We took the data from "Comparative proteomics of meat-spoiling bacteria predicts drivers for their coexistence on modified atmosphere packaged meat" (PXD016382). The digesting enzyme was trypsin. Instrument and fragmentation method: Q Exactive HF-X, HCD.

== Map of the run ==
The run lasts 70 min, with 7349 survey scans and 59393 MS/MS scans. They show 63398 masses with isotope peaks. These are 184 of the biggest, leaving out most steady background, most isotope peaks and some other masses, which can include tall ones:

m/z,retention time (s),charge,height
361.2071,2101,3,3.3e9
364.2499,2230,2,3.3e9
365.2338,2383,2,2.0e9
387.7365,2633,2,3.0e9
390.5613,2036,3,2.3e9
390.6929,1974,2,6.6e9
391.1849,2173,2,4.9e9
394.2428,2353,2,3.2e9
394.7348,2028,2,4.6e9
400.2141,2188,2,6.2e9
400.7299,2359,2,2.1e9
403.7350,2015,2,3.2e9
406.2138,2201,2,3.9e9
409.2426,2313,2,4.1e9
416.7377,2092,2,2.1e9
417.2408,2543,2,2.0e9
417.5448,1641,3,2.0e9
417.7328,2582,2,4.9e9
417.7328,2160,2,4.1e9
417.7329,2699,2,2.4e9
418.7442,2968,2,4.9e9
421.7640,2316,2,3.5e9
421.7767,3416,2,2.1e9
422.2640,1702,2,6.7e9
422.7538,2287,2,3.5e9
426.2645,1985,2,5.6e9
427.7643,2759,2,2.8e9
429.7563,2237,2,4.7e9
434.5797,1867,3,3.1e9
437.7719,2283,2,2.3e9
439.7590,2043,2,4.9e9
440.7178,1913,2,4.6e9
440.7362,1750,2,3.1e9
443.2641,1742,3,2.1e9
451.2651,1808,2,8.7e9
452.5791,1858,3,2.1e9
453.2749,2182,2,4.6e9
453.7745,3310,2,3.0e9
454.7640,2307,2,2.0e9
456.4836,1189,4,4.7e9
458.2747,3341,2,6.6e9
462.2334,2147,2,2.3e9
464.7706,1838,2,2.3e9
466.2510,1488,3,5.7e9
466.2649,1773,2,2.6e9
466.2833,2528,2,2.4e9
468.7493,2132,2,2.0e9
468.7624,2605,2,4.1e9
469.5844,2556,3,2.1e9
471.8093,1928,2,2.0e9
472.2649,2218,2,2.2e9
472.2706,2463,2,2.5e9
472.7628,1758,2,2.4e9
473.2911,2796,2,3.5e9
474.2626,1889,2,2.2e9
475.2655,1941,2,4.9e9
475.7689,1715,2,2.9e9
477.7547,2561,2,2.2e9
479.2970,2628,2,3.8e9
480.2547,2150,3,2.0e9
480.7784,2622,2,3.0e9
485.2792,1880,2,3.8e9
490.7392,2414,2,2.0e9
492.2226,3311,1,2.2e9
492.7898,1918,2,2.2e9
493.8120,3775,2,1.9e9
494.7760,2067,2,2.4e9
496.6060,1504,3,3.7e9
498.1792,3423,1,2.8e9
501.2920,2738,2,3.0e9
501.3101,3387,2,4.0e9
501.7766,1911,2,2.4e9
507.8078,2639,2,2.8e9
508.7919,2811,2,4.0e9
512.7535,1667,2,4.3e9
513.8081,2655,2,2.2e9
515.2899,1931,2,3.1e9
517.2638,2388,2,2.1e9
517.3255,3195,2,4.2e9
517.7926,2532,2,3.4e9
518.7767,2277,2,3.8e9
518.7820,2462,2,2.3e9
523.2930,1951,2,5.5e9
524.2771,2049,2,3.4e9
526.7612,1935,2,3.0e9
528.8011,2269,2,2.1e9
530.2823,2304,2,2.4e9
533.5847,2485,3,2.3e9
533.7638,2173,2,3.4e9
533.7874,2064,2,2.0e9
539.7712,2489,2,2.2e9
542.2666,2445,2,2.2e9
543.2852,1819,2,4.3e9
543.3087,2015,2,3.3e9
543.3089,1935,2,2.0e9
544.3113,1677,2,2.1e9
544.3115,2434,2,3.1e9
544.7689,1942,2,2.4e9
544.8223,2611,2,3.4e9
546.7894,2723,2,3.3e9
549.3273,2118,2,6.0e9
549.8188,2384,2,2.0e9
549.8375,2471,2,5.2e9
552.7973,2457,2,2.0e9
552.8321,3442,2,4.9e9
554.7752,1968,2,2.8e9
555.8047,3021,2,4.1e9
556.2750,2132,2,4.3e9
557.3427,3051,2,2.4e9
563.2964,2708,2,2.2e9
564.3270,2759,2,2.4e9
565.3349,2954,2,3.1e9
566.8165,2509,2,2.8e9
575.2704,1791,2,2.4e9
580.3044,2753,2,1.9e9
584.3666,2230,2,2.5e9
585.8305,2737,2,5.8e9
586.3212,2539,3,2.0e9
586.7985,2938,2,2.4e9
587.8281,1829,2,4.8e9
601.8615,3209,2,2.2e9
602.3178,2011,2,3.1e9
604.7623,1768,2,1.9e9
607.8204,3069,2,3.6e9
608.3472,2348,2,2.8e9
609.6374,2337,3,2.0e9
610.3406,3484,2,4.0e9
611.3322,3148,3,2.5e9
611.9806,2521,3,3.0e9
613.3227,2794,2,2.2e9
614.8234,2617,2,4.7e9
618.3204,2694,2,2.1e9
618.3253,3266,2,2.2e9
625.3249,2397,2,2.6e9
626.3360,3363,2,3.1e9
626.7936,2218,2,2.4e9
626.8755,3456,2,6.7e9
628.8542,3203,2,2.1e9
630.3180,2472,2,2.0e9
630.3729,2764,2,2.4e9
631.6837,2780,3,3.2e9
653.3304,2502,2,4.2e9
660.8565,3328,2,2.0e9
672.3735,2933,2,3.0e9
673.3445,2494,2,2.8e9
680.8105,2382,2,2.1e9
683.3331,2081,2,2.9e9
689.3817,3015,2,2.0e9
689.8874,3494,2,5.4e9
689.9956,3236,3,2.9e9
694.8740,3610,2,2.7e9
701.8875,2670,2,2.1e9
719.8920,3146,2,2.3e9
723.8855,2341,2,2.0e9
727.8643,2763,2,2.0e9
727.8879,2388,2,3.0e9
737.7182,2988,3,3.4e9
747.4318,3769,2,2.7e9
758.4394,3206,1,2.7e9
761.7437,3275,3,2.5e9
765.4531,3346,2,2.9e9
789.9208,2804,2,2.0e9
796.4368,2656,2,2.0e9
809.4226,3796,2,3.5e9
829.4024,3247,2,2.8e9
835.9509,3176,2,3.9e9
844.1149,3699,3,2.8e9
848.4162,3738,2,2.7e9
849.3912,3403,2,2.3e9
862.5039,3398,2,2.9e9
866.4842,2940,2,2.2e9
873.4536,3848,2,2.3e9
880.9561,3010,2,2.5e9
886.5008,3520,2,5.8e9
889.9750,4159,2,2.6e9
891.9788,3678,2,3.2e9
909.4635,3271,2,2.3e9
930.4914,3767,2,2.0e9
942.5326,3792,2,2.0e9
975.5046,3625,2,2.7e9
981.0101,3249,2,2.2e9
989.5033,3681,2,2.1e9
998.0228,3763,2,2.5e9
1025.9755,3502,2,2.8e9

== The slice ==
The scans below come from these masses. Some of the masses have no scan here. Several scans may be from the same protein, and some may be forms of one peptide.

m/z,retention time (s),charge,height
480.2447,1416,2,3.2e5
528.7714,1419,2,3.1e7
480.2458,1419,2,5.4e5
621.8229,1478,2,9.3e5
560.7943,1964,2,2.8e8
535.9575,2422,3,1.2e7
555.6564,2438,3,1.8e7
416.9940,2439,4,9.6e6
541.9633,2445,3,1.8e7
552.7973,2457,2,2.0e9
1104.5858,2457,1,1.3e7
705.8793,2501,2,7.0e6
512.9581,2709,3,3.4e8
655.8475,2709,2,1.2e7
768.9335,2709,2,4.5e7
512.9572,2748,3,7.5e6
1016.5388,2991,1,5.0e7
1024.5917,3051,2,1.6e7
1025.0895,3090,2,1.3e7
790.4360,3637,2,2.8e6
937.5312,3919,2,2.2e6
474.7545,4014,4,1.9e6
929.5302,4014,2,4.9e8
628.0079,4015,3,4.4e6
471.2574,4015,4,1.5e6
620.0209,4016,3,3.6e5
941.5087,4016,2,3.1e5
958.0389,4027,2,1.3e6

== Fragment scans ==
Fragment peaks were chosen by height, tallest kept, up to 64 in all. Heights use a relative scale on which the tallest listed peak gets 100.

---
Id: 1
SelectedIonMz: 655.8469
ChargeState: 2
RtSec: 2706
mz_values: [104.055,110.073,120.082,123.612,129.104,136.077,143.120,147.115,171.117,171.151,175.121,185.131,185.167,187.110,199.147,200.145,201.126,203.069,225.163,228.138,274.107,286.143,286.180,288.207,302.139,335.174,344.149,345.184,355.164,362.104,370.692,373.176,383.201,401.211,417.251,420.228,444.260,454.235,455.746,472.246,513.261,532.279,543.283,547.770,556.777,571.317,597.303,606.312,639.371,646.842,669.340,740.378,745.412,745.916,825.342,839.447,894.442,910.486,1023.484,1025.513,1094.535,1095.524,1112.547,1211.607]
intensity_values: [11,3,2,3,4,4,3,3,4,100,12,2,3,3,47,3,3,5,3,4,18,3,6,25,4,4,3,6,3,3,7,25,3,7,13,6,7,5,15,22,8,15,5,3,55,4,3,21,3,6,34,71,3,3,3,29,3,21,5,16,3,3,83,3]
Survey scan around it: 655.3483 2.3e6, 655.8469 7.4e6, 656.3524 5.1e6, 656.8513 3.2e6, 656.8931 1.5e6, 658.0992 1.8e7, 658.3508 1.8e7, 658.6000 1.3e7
Peptide matches: {"VVSDAVAHDELR": "almost certain, 99%"}
Labelled peaks: a2 171.151 | y10 1112.547 | y6 740.378 | y10^2+ 556.777 | b2 199.147 | y5 669.340 | y7 839.447 | y2 288.207 | int. VSDA 373.176 | b5 472.246 | y8 910.486 | y11^2+ 606.312 | int. SDA 274.107 | y9 1025.513 | y8^2+ 455.746 | y4 532.279 | y3 417.251 | y1 175.121 | y9^2+ 513.261 | y6^2+ 370.692 | b4 401.211 | y7^2+ 420.228 | b3 286.180 | p-18^2+ 646.842 | b5-18 454.235 | b10 1023.484 | int. SD 203.069 | int. VSD 302.139 | b6 571.317 | y10-17 1095.524 | y10-18^2+ 547.770 | y11 1211.607 | int. VS 187.110 | b9 894.442 | immonium H 110.073 | int. DAV 286.143 | y11-18^2+ 597.303 | y10-18 1094.535 | b4-18 383.201

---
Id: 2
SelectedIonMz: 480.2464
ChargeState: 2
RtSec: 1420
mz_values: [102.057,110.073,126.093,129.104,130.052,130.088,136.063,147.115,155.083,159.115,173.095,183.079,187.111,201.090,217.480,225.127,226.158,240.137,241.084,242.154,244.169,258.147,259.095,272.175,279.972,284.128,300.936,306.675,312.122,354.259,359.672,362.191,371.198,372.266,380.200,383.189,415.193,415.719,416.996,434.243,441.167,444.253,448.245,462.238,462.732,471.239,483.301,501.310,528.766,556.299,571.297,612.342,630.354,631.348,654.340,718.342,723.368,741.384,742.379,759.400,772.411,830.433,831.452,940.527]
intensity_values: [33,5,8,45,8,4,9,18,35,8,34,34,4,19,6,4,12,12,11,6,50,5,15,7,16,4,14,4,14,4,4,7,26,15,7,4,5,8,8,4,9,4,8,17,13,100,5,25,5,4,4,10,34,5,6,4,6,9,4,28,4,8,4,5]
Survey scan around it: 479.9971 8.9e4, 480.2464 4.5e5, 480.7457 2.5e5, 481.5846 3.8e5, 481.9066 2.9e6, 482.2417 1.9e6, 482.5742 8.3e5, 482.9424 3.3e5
Peptide matches: {"EAEEEKPK": "almost certain, 99%"}
Labelled peaks: p-18^2+ 471.239 | y2 244.169 | y1-18 129.104 | a2 173.095 | y5 630.354 | b2-18 183.079 | a1 102.057 | y6 759.400 | y6-18^2+ 371.198 | y4 501.310 | b2 201.090 | y1 147.115 | y3 372.266 | int. EE 259.095 | b3-18 312.122 | y2-18 226.158 | int. EK-18 240.137 | int. EE-18 241.084 | y5-18 612.342 | b4-18 441.167 | y6-18 741.384 | y7 830.433 | y7^2+ 415.719 | y6^2+ 380.200 | y4-18^2+ 242.154 | int. EK 258.147 | y4-18 483.301 | y1-17 130.088 | y6-17 742.379 | y5-18^2+ 306.675

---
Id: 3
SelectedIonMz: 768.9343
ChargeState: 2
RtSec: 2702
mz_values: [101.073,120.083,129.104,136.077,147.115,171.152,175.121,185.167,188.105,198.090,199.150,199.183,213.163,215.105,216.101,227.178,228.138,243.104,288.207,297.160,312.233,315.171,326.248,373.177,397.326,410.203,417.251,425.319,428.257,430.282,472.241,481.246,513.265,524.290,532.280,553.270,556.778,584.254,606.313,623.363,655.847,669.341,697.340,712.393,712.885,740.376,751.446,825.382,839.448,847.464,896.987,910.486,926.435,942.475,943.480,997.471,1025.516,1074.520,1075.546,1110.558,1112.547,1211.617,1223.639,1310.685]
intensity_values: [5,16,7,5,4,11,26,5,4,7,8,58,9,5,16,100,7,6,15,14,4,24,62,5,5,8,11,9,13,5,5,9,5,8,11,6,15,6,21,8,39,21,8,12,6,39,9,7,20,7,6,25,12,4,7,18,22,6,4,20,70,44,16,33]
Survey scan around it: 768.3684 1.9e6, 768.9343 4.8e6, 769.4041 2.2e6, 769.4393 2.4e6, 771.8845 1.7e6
Against scan 1, the neutral mass is about 226.17 Da heavier. The two peak together, so the shorter may have broken off the longer in the ion source. Shared peaks include that scan's y7, y8, y9, y9^2+, y10, y10^2+, y11 and y11^2+. Shifted by that mass: that scan's b2 to 425.319 (b4 here).
Peptide matches: {"IIVVSDAVAHDELR": "almost certain, 99%"}
Labelled peaks: b2 227.178 | y10 1112.547 | b3 326.248 | a2 199.183 | y11 1211.617 | y12^2+ 655.847 | y6 740.376 | y12 1310.685 | y1 175.121 | y8 910.486 | y9 1025.516 | y11^2+ 606.313 | y5 669.341 | y7 839.448 | y10^2+ 556.778 | y2 288.207 | y13^2+ 712.393 | y3 417.251 | y4 532.280 | int. IV 213.163 | b4 425.319 | int. VSDA 373.177 | int. IV-28 185.167 | y9^2+ 513.265 | int. IVV 312.233

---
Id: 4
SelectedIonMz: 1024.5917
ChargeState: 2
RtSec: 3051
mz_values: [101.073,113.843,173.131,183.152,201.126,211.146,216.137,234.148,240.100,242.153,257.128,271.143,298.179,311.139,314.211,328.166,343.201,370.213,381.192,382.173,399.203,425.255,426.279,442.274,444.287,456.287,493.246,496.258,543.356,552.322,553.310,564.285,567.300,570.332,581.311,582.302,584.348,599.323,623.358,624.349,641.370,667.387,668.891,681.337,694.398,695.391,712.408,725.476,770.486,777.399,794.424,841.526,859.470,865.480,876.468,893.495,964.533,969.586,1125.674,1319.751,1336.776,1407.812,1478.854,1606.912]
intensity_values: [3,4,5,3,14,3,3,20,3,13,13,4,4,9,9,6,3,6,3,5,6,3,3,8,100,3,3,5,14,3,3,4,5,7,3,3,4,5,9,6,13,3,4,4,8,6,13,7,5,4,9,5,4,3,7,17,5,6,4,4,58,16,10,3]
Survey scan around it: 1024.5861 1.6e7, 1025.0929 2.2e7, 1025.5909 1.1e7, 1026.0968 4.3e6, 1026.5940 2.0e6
Peptide matches: {"SLIQQAAPNGVQANIVPISK": "almost certain, 99%"}
Labelled peaks: y4 444.287 | y13 1336.776 | y2 234.148 | y14 1407.812 | y5 543.356 | b2 201.126 | b6 641.370 | b7 712.408 | int. QQ 257.128 | int. IQ 242.153 | y15 1478.854 | b3 314.211 | b6-18 623.358 | b7-18 694.398 | b4 442.274 | b5 570.332 | int. IQQ 370.213 | b6-17 624.349 | int. QQAA 399.203 | y9 969.586 | int. QQA 328.166 | a2 173.131 | y8 841.526 | y7 770.486 | int. PNGVQ 496.258 | y13-17 1319.751 | y11 1125.674 | int. PIS 298.179 | y17-17^2+ 859.470 | y13^2+ 668.891 | int. QAA 271.143 | y2-18 216.137 | y4-18 426.279 | b5-18 552.322 | b5-17 553.310 | immonium Q 101.073 | int. PI-28 183.152 | int. PI 211.146 | y16 1606.912

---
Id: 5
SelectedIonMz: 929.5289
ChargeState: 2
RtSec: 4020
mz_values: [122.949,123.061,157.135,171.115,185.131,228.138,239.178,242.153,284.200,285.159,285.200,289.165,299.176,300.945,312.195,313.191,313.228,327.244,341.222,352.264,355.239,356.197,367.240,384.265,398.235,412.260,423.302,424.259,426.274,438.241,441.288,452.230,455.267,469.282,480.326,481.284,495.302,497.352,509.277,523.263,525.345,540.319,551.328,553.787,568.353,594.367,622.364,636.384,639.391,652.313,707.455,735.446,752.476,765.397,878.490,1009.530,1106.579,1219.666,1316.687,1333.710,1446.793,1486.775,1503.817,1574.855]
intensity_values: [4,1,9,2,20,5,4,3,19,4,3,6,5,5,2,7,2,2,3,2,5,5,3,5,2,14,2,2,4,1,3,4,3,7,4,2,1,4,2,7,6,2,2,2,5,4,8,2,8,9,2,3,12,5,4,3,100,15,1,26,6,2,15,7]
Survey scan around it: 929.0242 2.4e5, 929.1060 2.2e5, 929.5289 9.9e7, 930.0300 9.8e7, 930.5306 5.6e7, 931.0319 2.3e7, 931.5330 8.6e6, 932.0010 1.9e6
Peptide matches: {"AIVAGLNLPMLIEAYGGR": "almost certain, 99%"}
Labelled peaks: y10 1106.579 | y12 1333.710 | b2 185.131 | b3 284.200 | y11 1219.666 | y14 1503.817 | b5 412.260 | b8 752.476 | y6 652.313 | a2 157.135 | b7-17 622.364 | b7 639.391 | y5 523.263 | y15 1574.855 | y3 289.165 | b6 525.345 | y13 1446.793 | b4 355.239 | int. AGLN 356.197 | y7 765.397 | a5 384.265 | int. LN 228.138 | y4 452.230 | a6 497.352 | y8 878.490 | int. GLN 285.159 | int. AGL 242.153 | int. LNL 341.222 | b8-17 735.446 | y9 1009.530 | a4 327.244 | int. VA 171.115 | y12-17 1316.687

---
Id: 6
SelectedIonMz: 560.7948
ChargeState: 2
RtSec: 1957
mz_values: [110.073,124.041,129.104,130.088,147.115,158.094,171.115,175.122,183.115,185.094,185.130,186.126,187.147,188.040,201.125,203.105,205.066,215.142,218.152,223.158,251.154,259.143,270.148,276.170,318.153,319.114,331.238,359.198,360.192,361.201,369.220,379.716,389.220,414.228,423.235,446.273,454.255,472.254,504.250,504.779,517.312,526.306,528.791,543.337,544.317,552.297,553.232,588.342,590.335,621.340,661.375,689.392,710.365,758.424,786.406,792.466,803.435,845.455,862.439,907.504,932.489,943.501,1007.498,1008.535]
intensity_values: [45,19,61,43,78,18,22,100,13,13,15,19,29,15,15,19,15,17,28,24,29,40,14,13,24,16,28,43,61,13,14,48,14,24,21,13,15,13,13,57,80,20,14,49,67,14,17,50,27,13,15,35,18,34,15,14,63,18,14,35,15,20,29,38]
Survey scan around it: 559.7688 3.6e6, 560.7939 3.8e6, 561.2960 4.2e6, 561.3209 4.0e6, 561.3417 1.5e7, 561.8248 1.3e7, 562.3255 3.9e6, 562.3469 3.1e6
Peptide matches: {"LGM(ox)NTAADLAK": "almost certain, 99%"}
Labelled peaks: y1 147.115 | y8 803.435 | y1-18 129.104 | y6 588.342 | y1-17 130.088 | y7 689.392 | y10 1007.498 | y2 218.152 | y3 331.238 | b3 318.153 | b2 171.115 | y10-64 943.501 | y2-17 201.125 | y8-17 786.406 | p-64^2+ 528.791 | y10^2+ 504.250 | y10-64^2+ 472.254

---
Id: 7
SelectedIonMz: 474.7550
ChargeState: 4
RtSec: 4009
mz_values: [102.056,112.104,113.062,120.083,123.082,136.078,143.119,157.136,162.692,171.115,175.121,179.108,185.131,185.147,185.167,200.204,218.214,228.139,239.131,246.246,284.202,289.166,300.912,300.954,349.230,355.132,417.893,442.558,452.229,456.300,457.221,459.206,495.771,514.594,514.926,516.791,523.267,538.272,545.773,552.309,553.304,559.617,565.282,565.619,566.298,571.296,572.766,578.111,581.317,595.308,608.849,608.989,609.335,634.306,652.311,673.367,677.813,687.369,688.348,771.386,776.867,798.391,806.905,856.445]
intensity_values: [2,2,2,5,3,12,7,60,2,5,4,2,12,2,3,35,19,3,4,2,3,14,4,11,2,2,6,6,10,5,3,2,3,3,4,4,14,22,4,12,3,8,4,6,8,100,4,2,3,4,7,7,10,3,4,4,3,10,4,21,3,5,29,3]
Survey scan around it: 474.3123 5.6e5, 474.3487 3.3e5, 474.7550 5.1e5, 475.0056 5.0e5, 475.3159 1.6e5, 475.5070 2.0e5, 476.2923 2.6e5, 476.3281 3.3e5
Peptide matches: {"AIVAGLNLPMLIEAYGGR and a calcium ion in place of two protons (+37.947 Da), position not fixed by the fragments": "about even, 40%", "another sequence or form": "about even, 60%"}
Labelled peaks: a2 157.136 | y15^2+ 806.905 | y14^2+ 771.386 | y3 289.166 | y5 523.267 | immonium Y 136.078 | b2 185.131 | y4 452.229 | y15-17^2+ 798.391 | y1 175.121 | y10^2+ 572.766 | y12-17^2+ 677.813 | int. VAG 228.139 | b3 284.202 | y16^2+ 856.445

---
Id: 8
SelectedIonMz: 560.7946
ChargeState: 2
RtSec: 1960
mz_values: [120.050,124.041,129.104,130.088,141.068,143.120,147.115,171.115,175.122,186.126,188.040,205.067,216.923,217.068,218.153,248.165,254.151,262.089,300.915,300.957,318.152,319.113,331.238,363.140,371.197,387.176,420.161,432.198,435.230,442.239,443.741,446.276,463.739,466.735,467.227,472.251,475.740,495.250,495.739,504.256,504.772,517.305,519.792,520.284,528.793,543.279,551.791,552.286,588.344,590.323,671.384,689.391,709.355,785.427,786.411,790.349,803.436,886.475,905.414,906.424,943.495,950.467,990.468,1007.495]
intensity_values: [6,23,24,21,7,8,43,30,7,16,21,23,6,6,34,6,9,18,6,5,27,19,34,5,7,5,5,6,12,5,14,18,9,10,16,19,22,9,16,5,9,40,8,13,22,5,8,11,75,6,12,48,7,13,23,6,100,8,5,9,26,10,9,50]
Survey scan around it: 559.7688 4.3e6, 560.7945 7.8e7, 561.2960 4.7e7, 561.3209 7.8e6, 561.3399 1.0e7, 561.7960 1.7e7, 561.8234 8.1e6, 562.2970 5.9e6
The same precursor as scan 6 and at about the same time. Recurring here: that scan's y1, y2, y3, y6, y7, y8, y10 and y10^2+.
Peptide matches: {"LGM(ox)NTAADLAK": "almost certain, 99%"}
Labelled peaks: y8 803.436 | y6 588.344 | y10 1007.495 | y7 689.391 | y1 147.115 | y5 517.305 | y2 218.153 | y3 331.238 | b2 171.115 | b3 318.152 | y10-64 943.495 | y1-18 129.104 | y8-17 786.411 | int. GM(ox) 205.067 | y9^2+ 475.740 | p-64^2+ 528.793 | y1-17 130.088 | int. GM(ox)N 319.113 | y10-64^2+ 472.251 | int. M(ox)N 262.089 | y9-17^2+ 467.227 | y10-17^2+ 495.739 | y9-64^2+ 443.741 | y8-18 785.427 | y7-18 671.384 | p-17^2+ 552.286 | y9 950.467 | y9-18^2+ 466.735 | y10-17 990.468 | b3-64 254.151 | y10-18^2+ 495.250 | a2 143.120 | y9-64 886.475 | p-18^2+ 551.791 | int. AADL 371.197 | b4 432.198 | b8 790.349 | y10^2+ 504.256 | int. M(ox)NT 363.140 | int. GM(ox)NT 420.161

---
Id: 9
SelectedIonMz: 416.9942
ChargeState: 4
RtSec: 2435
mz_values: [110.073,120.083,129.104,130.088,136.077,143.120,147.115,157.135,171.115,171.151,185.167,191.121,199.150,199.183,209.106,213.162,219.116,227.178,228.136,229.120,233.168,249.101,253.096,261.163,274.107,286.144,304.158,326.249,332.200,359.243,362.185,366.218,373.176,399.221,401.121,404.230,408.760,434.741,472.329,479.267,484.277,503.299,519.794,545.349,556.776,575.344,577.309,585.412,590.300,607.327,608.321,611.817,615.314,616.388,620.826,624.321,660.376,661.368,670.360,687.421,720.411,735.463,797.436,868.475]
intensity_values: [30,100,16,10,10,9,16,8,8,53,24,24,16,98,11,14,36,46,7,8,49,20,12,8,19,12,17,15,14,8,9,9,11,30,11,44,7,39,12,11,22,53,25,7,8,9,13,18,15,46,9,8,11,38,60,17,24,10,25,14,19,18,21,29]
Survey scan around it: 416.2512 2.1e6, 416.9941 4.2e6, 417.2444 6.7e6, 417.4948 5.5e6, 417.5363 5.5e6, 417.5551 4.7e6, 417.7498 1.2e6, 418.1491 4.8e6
Against scan 3, this peptide measures about 128.09 Da heavier. The peaks in common include scan 3's b2 and b3. Moved by the same mass, divided by the ion's charge: that scan's y3 to 545.349 (y4 here), y4 to 660.376 (y5 here), y5 to 797.436 (y6 here), y6 to 868.475 (y7 here), y9^2+ to 577.309 (y10^2+ here).
Peptide matches: {"IIVVSDAVAHDELRK": "almost certain, 99%"}
Labelled peaks: a2 199.183 | y11^2+ 620.826 | b10^2+ 503.299 | b2 227.178 | y7^2+ 434.741 | y6^2+ 399.221 | immonium H 110.073 | y7 868.475 | y12^2+ 670.360 | y9^2+ 519.794 | y5 660.376 | int. IV-28 185.167 | y8^2+ 484.277 | y6 797.436 | int. SDA 274.107 | y1-18 129.104 | y1 147.115 | b3 326.249 | int. IV 213.162 | y10^2+ 577.309 | int. HD 253.096 | int. DAV 286.144 | int. VSDA 373.176 | int. AH 209.106 | y1-17 130.088 | int. AV-28 143.120 | int. AV 171.115 | y11-18^2+ 611.817 | y4 545.349

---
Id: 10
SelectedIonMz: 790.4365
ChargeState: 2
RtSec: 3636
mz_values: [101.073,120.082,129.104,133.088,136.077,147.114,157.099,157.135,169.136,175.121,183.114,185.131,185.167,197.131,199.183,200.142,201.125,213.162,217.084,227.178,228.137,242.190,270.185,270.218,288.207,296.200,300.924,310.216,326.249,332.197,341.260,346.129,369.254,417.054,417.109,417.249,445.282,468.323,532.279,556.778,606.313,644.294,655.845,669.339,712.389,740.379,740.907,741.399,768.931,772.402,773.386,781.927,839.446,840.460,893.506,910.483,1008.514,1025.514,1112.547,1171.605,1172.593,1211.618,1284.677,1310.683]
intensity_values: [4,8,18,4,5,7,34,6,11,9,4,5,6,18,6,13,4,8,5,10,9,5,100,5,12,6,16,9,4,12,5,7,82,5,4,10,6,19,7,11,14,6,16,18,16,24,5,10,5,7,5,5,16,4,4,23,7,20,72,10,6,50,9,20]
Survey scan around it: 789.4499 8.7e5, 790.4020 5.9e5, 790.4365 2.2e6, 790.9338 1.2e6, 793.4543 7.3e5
Against scan 3, this peptide measures about 43.00 Da heavier. Shared peaks include scan 3's y9, y10, y10^2+, y11, y11^2+, y12, y12^2+ and y13^2+. Moved by the same mass: that scan's b2 to 270.185, b3 to 369.254, b4 to 468.323.
Peptide matches: {"(carb)-IIVVSDAVAHDELR": "highly likely, 90%"}
Labelled peaks: b2 270.185 | b3 369.254 | y10 1112.547 | y11 1211.618 | b1 157.099 | y6 740.379 | y8 910.483 | y9 1025.514 | y12 1310.683 | b4 468.323 | a1 129.104 | y5 669.339 | y13^2+ 712.389 | y7 839.446 | y12^2+ 655.845 | y11^2+ 606.313 | y2 288.207 | y10^2+ 556.778 | y3 417.249 | y1 175.121 | int. IV 213.162 | y4 532.279 | int. IV-28 185.167 | a3 341.260 | p-17^2+ 781.927 | a2 242.190

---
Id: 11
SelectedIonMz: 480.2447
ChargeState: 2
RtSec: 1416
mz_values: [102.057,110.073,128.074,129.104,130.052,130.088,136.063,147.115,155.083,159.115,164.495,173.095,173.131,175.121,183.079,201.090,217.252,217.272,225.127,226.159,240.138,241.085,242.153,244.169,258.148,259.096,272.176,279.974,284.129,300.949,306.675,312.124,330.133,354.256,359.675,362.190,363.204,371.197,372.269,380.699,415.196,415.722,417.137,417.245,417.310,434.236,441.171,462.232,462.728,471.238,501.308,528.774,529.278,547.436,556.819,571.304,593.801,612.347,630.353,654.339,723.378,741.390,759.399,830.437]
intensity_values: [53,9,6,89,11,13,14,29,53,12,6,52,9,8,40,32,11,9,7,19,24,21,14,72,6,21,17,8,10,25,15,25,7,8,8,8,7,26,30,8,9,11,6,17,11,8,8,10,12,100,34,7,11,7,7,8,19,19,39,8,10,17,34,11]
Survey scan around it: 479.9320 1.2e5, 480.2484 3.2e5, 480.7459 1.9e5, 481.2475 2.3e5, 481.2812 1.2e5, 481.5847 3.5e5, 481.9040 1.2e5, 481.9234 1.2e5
The same precursor as scan 2 and at about the same time. Recurring here: that scan's y1, y2, y3, y4, y5, y6, y7 and y7^2+.
Peptide matches: {"EAEEEKPK": "almost certain, 99%"}
Labelled peaks: p-18^2+ 471.238 | y1-18 129.104 | y2 244.169 | a1 102.057 | a2 173.095 | b2-18 183.079 | y5 630.353 | y4 501.308 | y6 759.399 | b2 201.090 | y3 372.269 | y1 147.115 | y6-18^2+ 371.197 | b3-18 312.124 | int. EK-18 240.138 | int. EE-18 241.085 | int. EE 259.096 | y2-18 226.159 | y5-18 612.347 | y6-18 741.390 | y5-18^2+ 306.675 | y4-18^2+ 242.153 | y1-17 130.088 | y7 830.437 | y7^2+ 415.722 | b4-18 441.171 | y3-18 354.256 | b3 330.133 | int. EK 258.148

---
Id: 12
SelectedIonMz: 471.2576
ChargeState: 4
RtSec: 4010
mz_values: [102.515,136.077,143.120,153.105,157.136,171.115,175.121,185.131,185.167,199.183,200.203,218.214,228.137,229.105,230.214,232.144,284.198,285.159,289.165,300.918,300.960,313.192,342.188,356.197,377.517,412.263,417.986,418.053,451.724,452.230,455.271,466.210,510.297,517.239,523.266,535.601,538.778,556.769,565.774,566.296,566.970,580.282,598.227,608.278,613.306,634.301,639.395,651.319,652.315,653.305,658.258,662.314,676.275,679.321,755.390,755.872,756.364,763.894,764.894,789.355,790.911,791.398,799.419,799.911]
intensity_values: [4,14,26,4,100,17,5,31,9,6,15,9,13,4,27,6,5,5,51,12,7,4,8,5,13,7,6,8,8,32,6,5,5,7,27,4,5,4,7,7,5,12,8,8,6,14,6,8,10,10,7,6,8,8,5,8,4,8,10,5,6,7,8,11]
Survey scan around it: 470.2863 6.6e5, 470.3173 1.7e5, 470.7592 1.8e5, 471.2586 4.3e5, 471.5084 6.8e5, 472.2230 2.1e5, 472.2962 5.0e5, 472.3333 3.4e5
Against scan 5, this peptide measures about 23.96 Da heavier. Shared peaks include that scan's b2, b3, b5, b7, y3, y4 and y5. Moved by the same mass: that scan's y6 to 676.275, y7 to 789.355.
Peptide matches: {"AIVAGLNLPMLIEAYGGR + an aluminium ion in place of three protons (+23.958 Da) (site open)": "highly likely, 90%"}
Labelled peaks: a2 157.136 | y3 289.165 | y4 452.230 | b2 185.131 | y5 523.266 | int. VA-28 143.120 | int. VA 171.115 | immonium Y 136.077 | int. LN 228.137 | y15^2+ 799.911 | y8^2+ 451.724 | y6 676.275 | int. PMLIE(al) 608.278 | y14-17^2+ 755.872 | int. LPM 342.188 | b5 412.263 | y15-17^2+ 791.398 | y10^2+ 565.774 | y9^2+ 517.239 | y6-18 658.258 | y15-18^2+ 790.911 | y11-18^2+ 613.306 | int. LPML 455.271 | y2 232.144 | b7 639.395 | y14-18^2+ 755.390 | int. GLN 285.159 | y7 789.355 | y1 175.121 | b3 284.198 | int. AGLN 356.197 | int. PM 229.105 | y10-18^2+ 556.769

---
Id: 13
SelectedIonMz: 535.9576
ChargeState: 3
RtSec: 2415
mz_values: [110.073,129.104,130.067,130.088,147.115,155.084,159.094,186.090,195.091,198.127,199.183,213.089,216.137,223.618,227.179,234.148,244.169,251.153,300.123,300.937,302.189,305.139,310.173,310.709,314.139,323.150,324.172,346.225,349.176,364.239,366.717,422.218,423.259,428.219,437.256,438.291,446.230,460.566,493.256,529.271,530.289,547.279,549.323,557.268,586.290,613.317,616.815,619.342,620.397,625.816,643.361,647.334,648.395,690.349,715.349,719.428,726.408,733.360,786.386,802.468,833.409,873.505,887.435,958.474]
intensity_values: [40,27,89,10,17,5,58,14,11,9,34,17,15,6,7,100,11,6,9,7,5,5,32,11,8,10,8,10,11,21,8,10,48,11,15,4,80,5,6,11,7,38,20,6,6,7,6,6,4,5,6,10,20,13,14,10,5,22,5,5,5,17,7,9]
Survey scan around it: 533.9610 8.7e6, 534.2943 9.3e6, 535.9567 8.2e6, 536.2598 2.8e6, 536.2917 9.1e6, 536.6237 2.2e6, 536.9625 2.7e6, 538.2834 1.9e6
Peptide matches: {"LLHGQVAT(-h2o)AWTPDSK": "more likely than not, 75%", "another sequence or form": "less likely, 25%"}
Labelled peaks: y2 234.148 | y4 446.230 | immonium W 159.094 | immonium H 110.073 | y5 547.279 | a2 199.183 | y1-18 129.104 | y6 733.360 | b3 364.239 | b6 648.395 | b5 549.323 | int. PD 213.089 | b9 873.505 | y1 147.115 | y2-18 216.137 | b9^2+ 437.256 | int. GQ 186.090 | y6-18 715.349 | y13^2+ 690.349 | int. HG 195.091 | y10^2+ 529.271 | y3 349.176 | y4-18 428.219 | y1-17 130.088 | int. HGQV 422.218 | int. HGQ 323.150 | b7 719.428 | b3-18 346.225 | y9 958.474 | int. PDS 300.123 | int. TPD 314.139 | b2 227.179 | y8 887.435 | int. LH 251.153 | y4^2+ 223.618 | int. AT(-h2o) 155.084 | b8 802.468 | y7-18 786.386 | y13^3+ 460.566 | a6 620.397

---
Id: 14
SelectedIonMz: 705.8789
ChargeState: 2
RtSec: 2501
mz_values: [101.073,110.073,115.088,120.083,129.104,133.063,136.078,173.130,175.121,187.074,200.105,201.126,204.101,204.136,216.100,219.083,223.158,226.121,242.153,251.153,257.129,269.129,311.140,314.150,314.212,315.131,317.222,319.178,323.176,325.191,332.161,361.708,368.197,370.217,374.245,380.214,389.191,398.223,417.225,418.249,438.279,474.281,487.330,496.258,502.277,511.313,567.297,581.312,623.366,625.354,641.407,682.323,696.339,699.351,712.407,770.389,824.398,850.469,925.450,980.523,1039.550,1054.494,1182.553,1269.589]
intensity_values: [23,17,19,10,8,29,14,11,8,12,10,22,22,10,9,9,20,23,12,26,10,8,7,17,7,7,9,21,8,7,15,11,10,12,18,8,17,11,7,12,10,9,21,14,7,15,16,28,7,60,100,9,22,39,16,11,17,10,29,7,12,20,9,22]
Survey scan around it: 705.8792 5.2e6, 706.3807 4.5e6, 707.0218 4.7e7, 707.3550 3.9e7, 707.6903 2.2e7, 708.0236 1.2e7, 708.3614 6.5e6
Against scan 4, this peptide measures about 637.43 Da lighter. Shared peaks include that scan's b2, b3 and b7. Moved by the same mass: scan 4's y7 to 133.063 (y1 here), y8 to 204.101 (y2 here), y9 to 332.161 (y3 here), y13 to 699.351 (y7 here), y14 to 770.389 (y8 here).
Peptide matches: {"SLIQQAAPNGVQAN": "almost certain, 99%"}
Labelled peaks: y7 699.351 | y1 133.063 | immonium Q 101.073 | b2 201.126 | y2 204.101 | y3-18 314.150 | y9-17 824.398 | b7 712.407 | int. PNGVQA 567.297 | y3 332.161 | int. PNGVQ 496.258 | y2-17 187.074 | y8 770.389 | a2 173.130 | int. QAAP 368.197 | y7-17 682.323 | int. PNG 269.129 | y3-17 315.131 | b3 314.212 | b10 980.523

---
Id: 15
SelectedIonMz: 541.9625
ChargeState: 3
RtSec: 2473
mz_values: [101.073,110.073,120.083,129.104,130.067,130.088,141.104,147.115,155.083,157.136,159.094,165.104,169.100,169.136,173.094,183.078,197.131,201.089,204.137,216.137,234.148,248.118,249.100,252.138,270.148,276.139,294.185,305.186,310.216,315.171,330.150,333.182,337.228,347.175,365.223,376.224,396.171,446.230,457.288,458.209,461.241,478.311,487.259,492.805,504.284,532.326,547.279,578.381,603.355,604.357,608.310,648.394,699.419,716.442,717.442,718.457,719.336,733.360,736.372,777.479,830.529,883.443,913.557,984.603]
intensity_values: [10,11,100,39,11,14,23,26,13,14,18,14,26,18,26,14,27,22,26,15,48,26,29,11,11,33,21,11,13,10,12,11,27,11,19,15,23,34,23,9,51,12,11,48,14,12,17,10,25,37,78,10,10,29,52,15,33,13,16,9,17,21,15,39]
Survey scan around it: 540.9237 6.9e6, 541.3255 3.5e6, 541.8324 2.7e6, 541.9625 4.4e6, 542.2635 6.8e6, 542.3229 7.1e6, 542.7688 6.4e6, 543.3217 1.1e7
Peptide matches: {"LLHGQVATAWTPDSK": "highly likely, 90%"}
Labelled peaks: y2 234.148 | y1-18 129.104 | y4 446.230 | y1 147.115 | immonium W 159.094 | y5 547.279 | y2-18 216.137 | y1-17 130.088 | y6 733.360 | immonium H 110.073 | immonium Q 101.073 | b6 648.394
Likely co-fragmented peptide: EAFQFGAEGK/2 at m/z 542.27, with b2 201.089 | y2 204.137 | y3 333.182 | y5 461.241 | y6 608.310 | y7 736.372 | y8 883.443

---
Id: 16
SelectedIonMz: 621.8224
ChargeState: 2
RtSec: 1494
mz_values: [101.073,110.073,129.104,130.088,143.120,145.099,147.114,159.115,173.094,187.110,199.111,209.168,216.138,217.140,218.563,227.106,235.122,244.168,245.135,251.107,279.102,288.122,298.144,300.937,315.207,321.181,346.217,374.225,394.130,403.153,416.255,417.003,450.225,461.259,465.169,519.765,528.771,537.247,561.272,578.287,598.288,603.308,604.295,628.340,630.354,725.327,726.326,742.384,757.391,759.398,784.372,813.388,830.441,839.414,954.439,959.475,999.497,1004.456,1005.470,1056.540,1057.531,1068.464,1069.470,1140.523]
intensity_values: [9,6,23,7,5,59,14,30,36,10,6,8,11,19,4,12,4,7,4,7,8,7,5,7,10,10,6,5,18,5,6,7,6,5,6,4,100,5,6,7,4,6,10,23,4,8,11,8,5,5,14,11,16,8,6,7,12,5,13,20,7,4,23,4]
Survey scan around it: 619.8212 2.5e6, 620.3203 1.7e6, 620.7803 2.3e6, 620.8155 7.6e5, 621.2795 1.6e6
Relative to scan 2, the neutral mass is about 283.15 Da heavier. Recurring here: scan 2's y1, y2, y5, y6 and y7.
Peptide matches: {"SVPEAEEEKPK": "almost certain, 99%"}
Labelled peaks: y9^2+ 528.771 | a2 159.115 | y1-18 129.104 | y9 1056.540 | y7 830.441 | y1 147.114 | b2 187.110 | y2 244.168 | y8 959.475 | y1-17 130.088 | int. PEA 298.144 | y6 759.398 | y5 630.354 | y9-18^2+ 519.765
Likely co-fragmented peptide: TADDLM(ox)QESSK/2 at m/z 620.78, with b2 173.094 | b3 288.122 | y3 321.181 | b4 403.153 | y4 450.225 | y5 578.287 | y6 725.327 | y9 1068.464

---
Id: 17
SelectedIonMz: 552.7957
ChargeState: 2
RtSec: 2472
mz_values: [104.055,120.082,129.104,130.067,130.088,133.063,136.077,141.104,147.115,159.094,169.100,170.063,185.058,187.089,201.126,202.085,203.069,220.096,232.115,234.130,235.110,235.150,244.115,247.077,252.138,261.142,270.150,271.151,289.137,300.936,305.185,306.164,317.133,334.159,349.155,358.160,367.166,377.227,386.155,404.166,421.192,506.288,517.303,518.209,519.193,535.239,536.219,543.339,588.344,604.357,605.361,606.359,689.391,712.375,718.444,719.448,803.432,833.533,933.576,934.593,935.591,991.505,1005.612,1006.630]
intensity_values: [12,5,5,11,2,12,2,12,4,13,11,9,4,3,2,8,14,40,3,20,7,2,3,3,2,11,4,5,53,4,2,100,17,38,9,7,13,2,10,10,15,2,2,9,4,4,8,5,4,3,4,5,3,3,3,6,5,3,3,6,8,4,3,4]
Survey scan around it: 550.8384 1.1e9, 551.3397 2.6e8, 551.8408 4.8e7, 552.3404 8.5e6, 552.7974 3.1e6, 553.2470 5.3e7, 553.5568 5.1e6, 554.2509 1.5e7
Against scan 8, the neutral mass is about 16.00 Da lighter. Recurring here: that scan's y1, y5, y6, y7 and y8. Moved by the same mass: that scan's y10 to 991.505.
Peptide matches: {"LGMNTAADLAK": "highly likely, 90%"}
Labelled peaks: immonium M 104.055 | y8 803.432 | y1-18 129.104 | y1 147.115 | y10 991.505 | y6 588.344 | y7 689.391 | y2-17 201.126 | y1-17 130.088 | y5 517.303

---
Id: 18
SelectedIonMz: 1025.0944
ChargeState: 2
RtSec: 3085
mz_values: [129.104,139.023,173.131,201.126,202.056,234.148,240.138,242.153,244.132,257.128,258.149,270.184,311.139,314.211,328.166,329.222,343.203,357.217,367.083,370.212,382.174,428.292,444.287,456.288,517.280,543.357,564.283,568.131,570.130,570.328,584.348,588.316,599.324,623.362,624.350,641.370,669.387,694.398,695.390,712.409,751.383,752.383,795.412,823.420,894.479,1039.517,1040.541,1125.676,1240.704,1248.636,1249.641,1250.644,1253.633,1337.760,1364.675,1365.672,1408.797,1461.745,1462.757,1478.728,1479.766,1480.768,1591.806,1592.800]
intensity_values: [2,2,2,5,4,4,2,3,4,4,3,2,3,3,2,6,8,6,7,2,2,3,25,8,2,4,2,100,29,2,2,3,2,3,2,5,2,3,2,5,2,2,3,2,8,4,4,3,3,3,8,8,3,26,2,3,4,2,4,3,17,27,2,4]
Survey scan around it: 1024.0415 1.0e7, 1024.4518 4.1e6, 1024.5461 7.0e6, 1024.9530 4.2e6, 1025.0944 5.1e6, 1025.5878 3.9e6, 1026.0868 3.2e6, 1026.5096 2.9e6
Relative to scan 4, the neutral mass is about 1.01 Da heavier. Shared peaks include scan 4's b3, b5, b6, b7, y2, y4, y5 and y11. Moved by the same mass, divided by the ion's charge: scan 4's y13 to 1337.760, y13^2+ to 669.387, y14 to 1408.797.
Peptide matches: {"SLIQQAAPN(deam)GVQANIVPISK": "highly likely, 90%"}
Labelled peaks: y13 1337.760 | y4 444.287 | y3-18 329.222 | b7 712.409 | b6 641.370 | b2 201.126 | y14 1408.797 | y2 234.148 | y5 543.357 | b7-18 694.398 | b3 314.211 | b6-18 623.362 | y11 1125.676 | y12 1240.704 | b5 570.328 | y1-18 129.104 | y13^2+ 669.387 | int. AAP 240.138 | int. QQA 328.166 | int. IQQ 370.212 | a2 173.131

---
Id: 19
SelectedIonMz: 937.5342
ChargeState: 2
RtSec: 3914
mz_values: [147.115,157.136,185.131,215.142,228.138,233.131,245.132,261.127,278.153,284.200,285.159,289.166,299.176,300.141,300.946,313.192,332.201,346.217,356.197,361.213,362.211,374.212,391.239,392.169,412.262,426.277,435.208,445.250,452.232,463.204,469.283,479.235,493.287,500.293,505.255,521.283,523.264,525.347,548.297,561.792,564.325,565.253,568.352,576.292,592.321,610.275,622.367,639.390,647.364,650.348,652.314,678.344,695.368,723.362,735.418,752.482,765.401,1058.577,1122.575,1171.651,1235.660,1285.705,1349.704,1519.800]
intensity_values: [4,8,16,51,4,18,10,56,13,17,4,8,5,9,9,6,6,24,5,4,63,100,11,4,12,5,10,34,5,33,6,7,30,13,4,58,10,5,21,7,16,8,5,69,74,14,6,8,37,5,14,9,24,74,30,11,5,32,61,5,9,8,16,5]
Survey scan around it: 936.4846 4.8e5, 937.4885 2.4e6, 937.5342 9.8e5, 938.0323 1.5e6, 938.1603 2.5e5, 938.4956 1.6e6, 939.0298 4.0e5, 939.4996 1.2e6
Against scan 5, the neutral mass is about 16.01 Da heavier. The peaks in common include that scan's b6, b7, b8, y3, y4, y5, y6 and y7. Moved by the same mass: scan 5's y10 to 1122.575, y11 to 1235.660, y12 to 1349.704, y14 to 1519.800.
Peptide matches: {"AIVAGLNLPM(ox)LIEAYGGR": "highly likely, 90%"}
Labelled peaks: y10 1122.575 | y10-64 1058.577 | b3 284.200 | y12 1349.704 | b2 185.131 | y6 652.314 | b5 412.262 | b8 752.482 | y4-17 435.208 | y5 523.264 | y11 1235.660 | y12-64 1285.705 | y3 289.166 | b7 639.390 | a2 157.136 | y10^2+ 561.792 | b7-17 622.367 | b6 525.347 | y4 452.232 | y14 1519.800 | y7 765.401 | int. AGLN 356.197 | int. GLN 285.159 | int. VAG 228.138

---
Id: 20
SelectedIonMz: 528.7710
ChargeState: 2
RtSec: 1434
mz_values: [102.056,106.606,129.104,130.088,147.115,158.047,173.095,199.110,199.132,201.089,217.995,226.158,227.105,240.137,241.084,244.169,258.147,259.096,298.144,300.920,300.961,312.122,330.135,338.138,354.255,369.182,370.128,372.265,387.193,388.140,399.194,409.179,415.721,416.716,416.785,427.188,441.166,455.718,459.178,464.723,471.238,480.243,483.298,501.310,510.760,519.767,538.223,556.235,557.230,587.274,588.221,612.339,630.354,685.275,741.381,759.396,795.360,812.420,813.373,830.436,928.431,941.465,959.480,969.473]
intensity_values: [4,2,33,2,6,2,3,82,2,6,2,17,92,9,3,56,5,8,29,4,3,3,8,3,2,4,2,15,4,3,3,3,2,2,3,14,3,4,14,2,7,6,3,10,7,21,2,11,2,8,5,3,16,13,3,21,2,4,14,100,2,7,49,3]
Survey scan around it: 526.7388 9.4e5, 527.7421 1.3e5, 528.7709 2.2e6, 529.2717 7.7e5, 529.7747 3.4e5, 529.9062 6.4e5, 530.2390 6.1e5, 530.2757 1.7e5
Relative to scan 2, the neutral mass is about 97.05 Da heavier. The two peak together, so the shorter may have broken off the longer in the ion source. Recurring here: scan 2's y1, y2, y3, y4, y5, y6, y7 and y7^2+. Shifted by that mass: scan 2's b2 to 298.144 (b3 here).
Peptide matches: {"PEAEEEKPK": "almost certain, 99%"}
Labelled peaks: y7 830.436 | b2 227.105 | a2 199.110 | y2 244.169 | y8 959.480 | y1-18 129.104 | b3 298.144 | p-18^2+ 519.767 | y6 759.396 | y2-18 226.158 | y5 630.354 | y3 372.265 | b4 427.188 | int. EAEE 459.178 | b7 813.373 | b6 685.275 | b5 556.235 | y4 501.310 | int. EK-18 240.137 | int. EAE 330.135 | int. EE 259.096 | y8-18^2+ 471.238 | y8-18 941.465 | y1 147.115 | int. EA 201.089 | y8^2+ 480.243 | int. EK 258.147 | int. EEK 387.193 | b8^2+ 455.718 | y7-18 812.420 | immonium E 102.056 | int. EEK-18 369.182 | int. EAE-18 312.122 | int. EA-28 173.095 | int. EEE 388.140 | y5-18 612.339 | y6-18 741.381 | a4 399.194 | int. EE-18 241.084 | b4-18 409.179 | y4-18 483.298 | y7^2+ 415.721 | y1-17 130.088 | y3-18 354.255 | int. EEE-18 370.128 | b7-18 795.360 | b5-18 538.223

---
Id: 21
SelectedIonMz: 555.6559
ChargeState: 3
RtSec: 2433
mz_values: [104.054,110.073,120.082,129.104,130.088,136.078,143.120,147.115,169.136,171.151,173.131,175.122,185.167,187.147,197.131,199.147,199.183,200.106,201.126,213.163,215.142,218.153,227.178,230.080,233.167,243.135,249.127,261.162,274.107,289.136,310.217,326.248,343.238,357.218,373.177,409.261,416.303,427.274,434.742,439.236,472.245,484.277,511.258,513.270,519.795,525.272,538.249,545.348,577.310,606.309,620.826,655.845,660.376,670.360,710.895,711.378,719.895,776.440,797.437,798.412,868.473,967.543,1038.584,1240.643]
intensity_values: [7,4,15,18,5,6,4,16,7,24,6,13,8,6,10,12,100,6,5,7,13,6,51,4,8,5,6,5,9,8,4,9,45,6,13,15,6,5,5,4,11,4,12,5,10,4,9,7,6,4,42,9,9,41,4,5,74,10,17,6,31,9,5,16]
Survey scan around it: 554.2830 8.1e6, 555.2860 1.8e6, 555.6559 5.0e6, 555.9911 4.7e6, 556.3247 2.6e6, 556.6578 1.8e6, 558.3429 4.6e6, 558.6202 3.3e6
Same neutral mass as scan 9, in a different charge state and at about the same time. The peaks in common include scan 9's y6, y7, y7^2+, y8^2+, y9^2+, y10^2+, y11^2+ and y12^2+.
Peptide matches: {"IIVVSDAVAHDELRK": "almost certain, 99%"}
Labelled peaks: a2 199.183 | y13^2+ 719.895 | b2 227.178 | y11^2+ 620.826 | y12^2+ 670.360 | y7 868.473 | int. VV-28 171.151 | y1-18 129.104 | y6 797.437 | y1 147.115 | y11 1240.643 | int. VSDA 373.177 | int. EL-28 215.142 | int. VV 199.147 | y9^2+ 519.795 | y14^2+ 776.440 | int. SDA 274.107 | y8 967.543 | y5 660.376 | b3 326.248 | int. IV-28 185.167 | int. IV 213.163 | y4 545.348 | y10^2+ 577.310 | y3 416.303 | y13-17^2+ 711.378 | y1-17 130.088 | y9 1038.584 | y7^2+ 434.742 | int. EL 243.135 | y13-18^2+ 710.895 | immonium H 110.073 | y8^2+ 484.277

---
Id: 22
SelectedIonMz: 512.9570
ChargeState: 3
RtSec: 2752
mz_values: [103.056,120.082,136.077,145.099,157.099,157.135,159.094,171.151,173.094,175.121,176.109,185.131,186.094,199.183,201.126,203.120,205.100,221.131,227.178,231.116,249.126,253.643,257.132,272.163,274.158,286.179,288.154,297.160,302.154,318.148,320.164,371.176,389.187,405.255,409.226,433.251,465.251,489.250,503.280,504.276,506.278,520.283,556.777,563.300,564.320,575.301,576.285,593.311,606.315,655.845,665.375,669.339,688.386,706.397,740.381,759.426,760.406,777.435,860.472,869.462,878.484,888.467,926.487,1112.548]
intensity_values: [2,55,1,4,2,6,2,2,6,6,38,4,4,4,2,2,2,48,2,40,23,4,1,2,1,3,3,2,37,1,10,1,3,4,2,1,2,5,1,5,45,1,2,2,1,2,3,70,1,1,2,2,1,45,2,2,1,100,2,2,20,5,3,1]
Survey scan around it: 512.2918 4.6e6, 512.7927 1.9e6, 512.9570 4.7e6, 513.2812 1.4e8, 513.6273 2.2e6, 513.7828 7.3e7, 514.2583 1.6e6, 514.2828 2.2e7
The same neutral mass as scan 3, at another charge. Recurring here: that scan's b2, y1, y5, y6, y10, y10^2+, y11^2+ and y12^2+.
Peptide matches: {"IIVVSDAVAHDELR": "highly likely, 90%"}
Labelled peaks: y1 175.121 | a2 199.183 | y10^2+ 556.777 | b2 227.178 | y6 740.381 | y5 669.339 | y10 1112.548 | y11^2+ 606.315 | y12^2+ 655.845
Likely co-fragmented peptide: FTALSPSFR/2 at m/z 513.28, with b2 249.126 | b3 320.164 | y3 409.226 | b4 433.251 | y4 506.278 | b5 520.283 | y5 593.311 | y6 706.397 | y7 777.435 | y8 878.484

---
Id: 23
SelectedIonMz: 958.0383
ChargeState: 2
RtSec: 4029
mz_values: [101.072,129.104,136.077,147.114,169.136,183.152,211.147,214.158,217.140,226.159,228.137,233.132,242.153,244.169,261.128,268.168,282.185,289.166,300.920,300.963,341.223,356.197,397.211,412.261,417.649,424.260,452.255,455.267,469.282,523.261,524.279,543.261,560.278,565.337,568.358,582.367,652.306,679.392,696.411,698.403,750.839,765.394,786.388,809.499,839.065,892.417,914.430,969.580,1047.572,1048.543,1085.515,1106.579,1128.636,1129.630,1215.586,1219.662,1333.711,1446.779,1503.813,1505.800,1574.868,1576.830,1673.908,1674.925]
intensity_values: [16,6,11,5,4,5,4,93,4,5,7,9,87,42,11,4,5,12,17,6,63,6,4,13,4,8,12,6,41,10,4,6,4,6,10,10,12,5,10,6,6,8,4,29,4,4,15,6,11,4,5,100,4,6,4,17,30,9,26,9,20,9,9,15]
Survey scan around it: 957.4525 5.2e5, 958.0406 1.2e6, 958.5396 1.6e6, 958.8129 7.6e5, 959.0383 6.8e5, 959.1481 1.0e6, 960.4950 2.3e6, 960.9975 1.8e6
Against scan 5, this peptide measures about 57.02 Da heavier. Recurring here: that scan's y6, y7, y10, y11, y12, y13, y14 and y15. Shifted by that mass: that scan's b2 to 242.153, b3 to 341.223, b4 to 412.261, b5 to 469.282, b6 to 582.367.
Peptide matches: {"(cam)-AIVAGLNLPMLIEAYGGR": "more likely than not, 65%", "another sequence or form": "less likely, 35%"}
Labelled peaks: y10 1106.579 | a2 214.158 | b2 242.153 | b3 341.223 | b5 469.282 | y12 1333.711 | b8 809.499 | y14 1503.813 | y15 1574.868 | y11 1219.662 | a1 101.072 | y16 isotope 1674.925 | b4 412.261 | y3 289.166 | y6 652.306 | immonium Y 136.077 | y5 523.261 | b7 696.411 | b6 582.367 | y16 1673.908 | y13 1446.779 | y7 765.394 | int. LN 228.137 | int. AGLN 356.197 | b7-17 679.392 | int. LP-28 183.152 | int. LP 211.147

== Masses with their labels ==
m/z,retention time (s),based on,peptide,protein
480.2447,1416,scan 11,EAEEEKPK,PTS system mannose-specific EIIAB component (A0ABP2B7J4)
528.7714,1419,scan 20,PEAEEEKPK,PTS system mannose-specific EIIAB component (A0ABP2B7J4)
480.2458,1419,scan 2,EAEEEKPK,PTS system mannose-specific EIIAB component (A0ABP2B7J4)
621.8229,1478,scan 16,SVPEAEEEKPK,PTS system mannose-specific EIIAB component (A0ABP2B7J4)
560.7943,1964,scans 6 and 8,LGM(ox)NTAADLAK,PTS system mannose-specific EIIAB component (A0ABP2B7J4)
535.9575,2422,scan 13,LLHGQVAT(-h2o)AWTPDSK (uncertain),"PTS system mannose-specific EIIAB component (A0ABP2B7J4), if the peptide is right"
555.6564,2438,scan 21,IIVVSDAVAHDELRK,PTS system mannose-specific EIIAB component (A0ABP2B7J4)
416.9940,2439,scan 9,IIVVSDAVAHDELRK,PTS system mannose-specific EIIAB component (A0ABP2B7J4)
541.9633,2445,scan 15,LLHGQVATAWTPDSK,PTS system mannose-specific EIIAB component (A0ABP2B7J4)
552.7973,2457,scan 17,LGMNTAADLAK,PTS system mannose-specific EIIAB component (A0ABP2B7J4)
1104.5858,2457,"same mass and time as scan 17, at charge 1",LGMNTAADLAK,PTS system mannose-specific EIIAB component (A0ABP2B7J4)
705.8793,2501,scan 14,SLIQQAAPNGVQAN,PTS system mannose-specific EIIAB component (A0ABP2B7J4)
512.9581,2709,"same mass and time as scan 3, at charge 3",IIVVSDAVAHDELR,PTS system mannose-specific EIIAB component (A0ABP2B7J4)
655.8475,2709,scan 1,VVSDAVAHDELR,PTS system mannose-specific EIIAB component (A0ABP2B7J4)
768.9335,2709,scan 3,IIVVSDAVAHDELR,PTS system mannose-specific EIIAB component (A0ABP2B7J4)
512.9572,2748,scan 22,IIVVSDAVAHDELR,PTS system mannose-specific EIIAB component (A0ABP2B7J4)
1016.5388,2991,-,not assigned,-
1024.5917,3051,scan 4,SLIQQAAPNGVQANIVPISK,PTS system mannose-specific EIIAB component (A0ABP2B7J4)
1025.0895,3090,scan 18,SLIQQAAPN(deam)GVQANIVPISK,PTS system mannose-specific EIIAB component (A0ABP2B7J4)
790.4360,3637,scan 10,(carb)-IIVVSDAVAHDELR,PTS system mannose-specific EIIAB component (A0ABP2B7J4)
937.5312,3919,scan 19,AIVAGLNLPM(ox)LIEAYGGR,PTS system mannose-specific EIIAB component (A0ABP2B7J4)
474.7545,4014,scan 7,AIVAGLNLPMLIEAYGGR with a calcium ion in place of two protons (+37.947 Da); the site is not settled (only a guess),"PTS system mannose-specific EIIAB component (A0ABP2B7J4), if the peptide is right"
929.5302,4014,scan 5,AIVAGLNLPMLIEAYGGR,PTS system mannose-specific EIIAB component (A0ABP2B7J4)
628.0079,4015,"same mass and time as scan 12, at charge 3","AIVAGLNLPMLIEAYGGR plus an aluminium ion in place of three protons (+23.958 Da), site not determined",PTS system mannose-specific EIIAB component (A0ABP2B7J4)
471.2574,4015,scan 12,AIVAGLNLPMLIEAYGGR with an aluminium ion in place of three protons (+23.958 Da); the site is not settled,PTS system mannose-specific EIIAB component (A0ABP2B7J4)
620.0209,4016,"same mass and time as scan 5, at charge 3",AIVAGLNLPMLIEAYGGR,PTS system mannose-specific EIIAB component (A0ABP2B7J4)
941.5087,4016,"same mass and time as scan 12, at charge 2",AIVAGLNLPMLIEAYGGR + an aluminium ion in place of three protons (+23.958 Da) (site open),PTS system mannose-specific EIIAB component (A0ABP2B7J4)
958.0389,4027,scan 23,(cam)-AIVAGLNLPMLIEAYGGR (uncertain),"PTS system mannose-specific EIIAB component (A0ABP2B7J4), if the peptide is right"

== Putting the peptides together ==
- Scans 1, 2, 3, 4, 5, 6, 8, 9, 10, 11, 12, 14, 15, 16, 17, 18, 19, 20, 21 and 22: 11 peptides of PTS system mannose-specific EIIAB component (C122C_1463, A0ABP2B7J4). These scans cover residues 88-116, 128-138, 165-179 and 183-217 of its 316 residues. Scans 7, 13 and 23 may belong here too.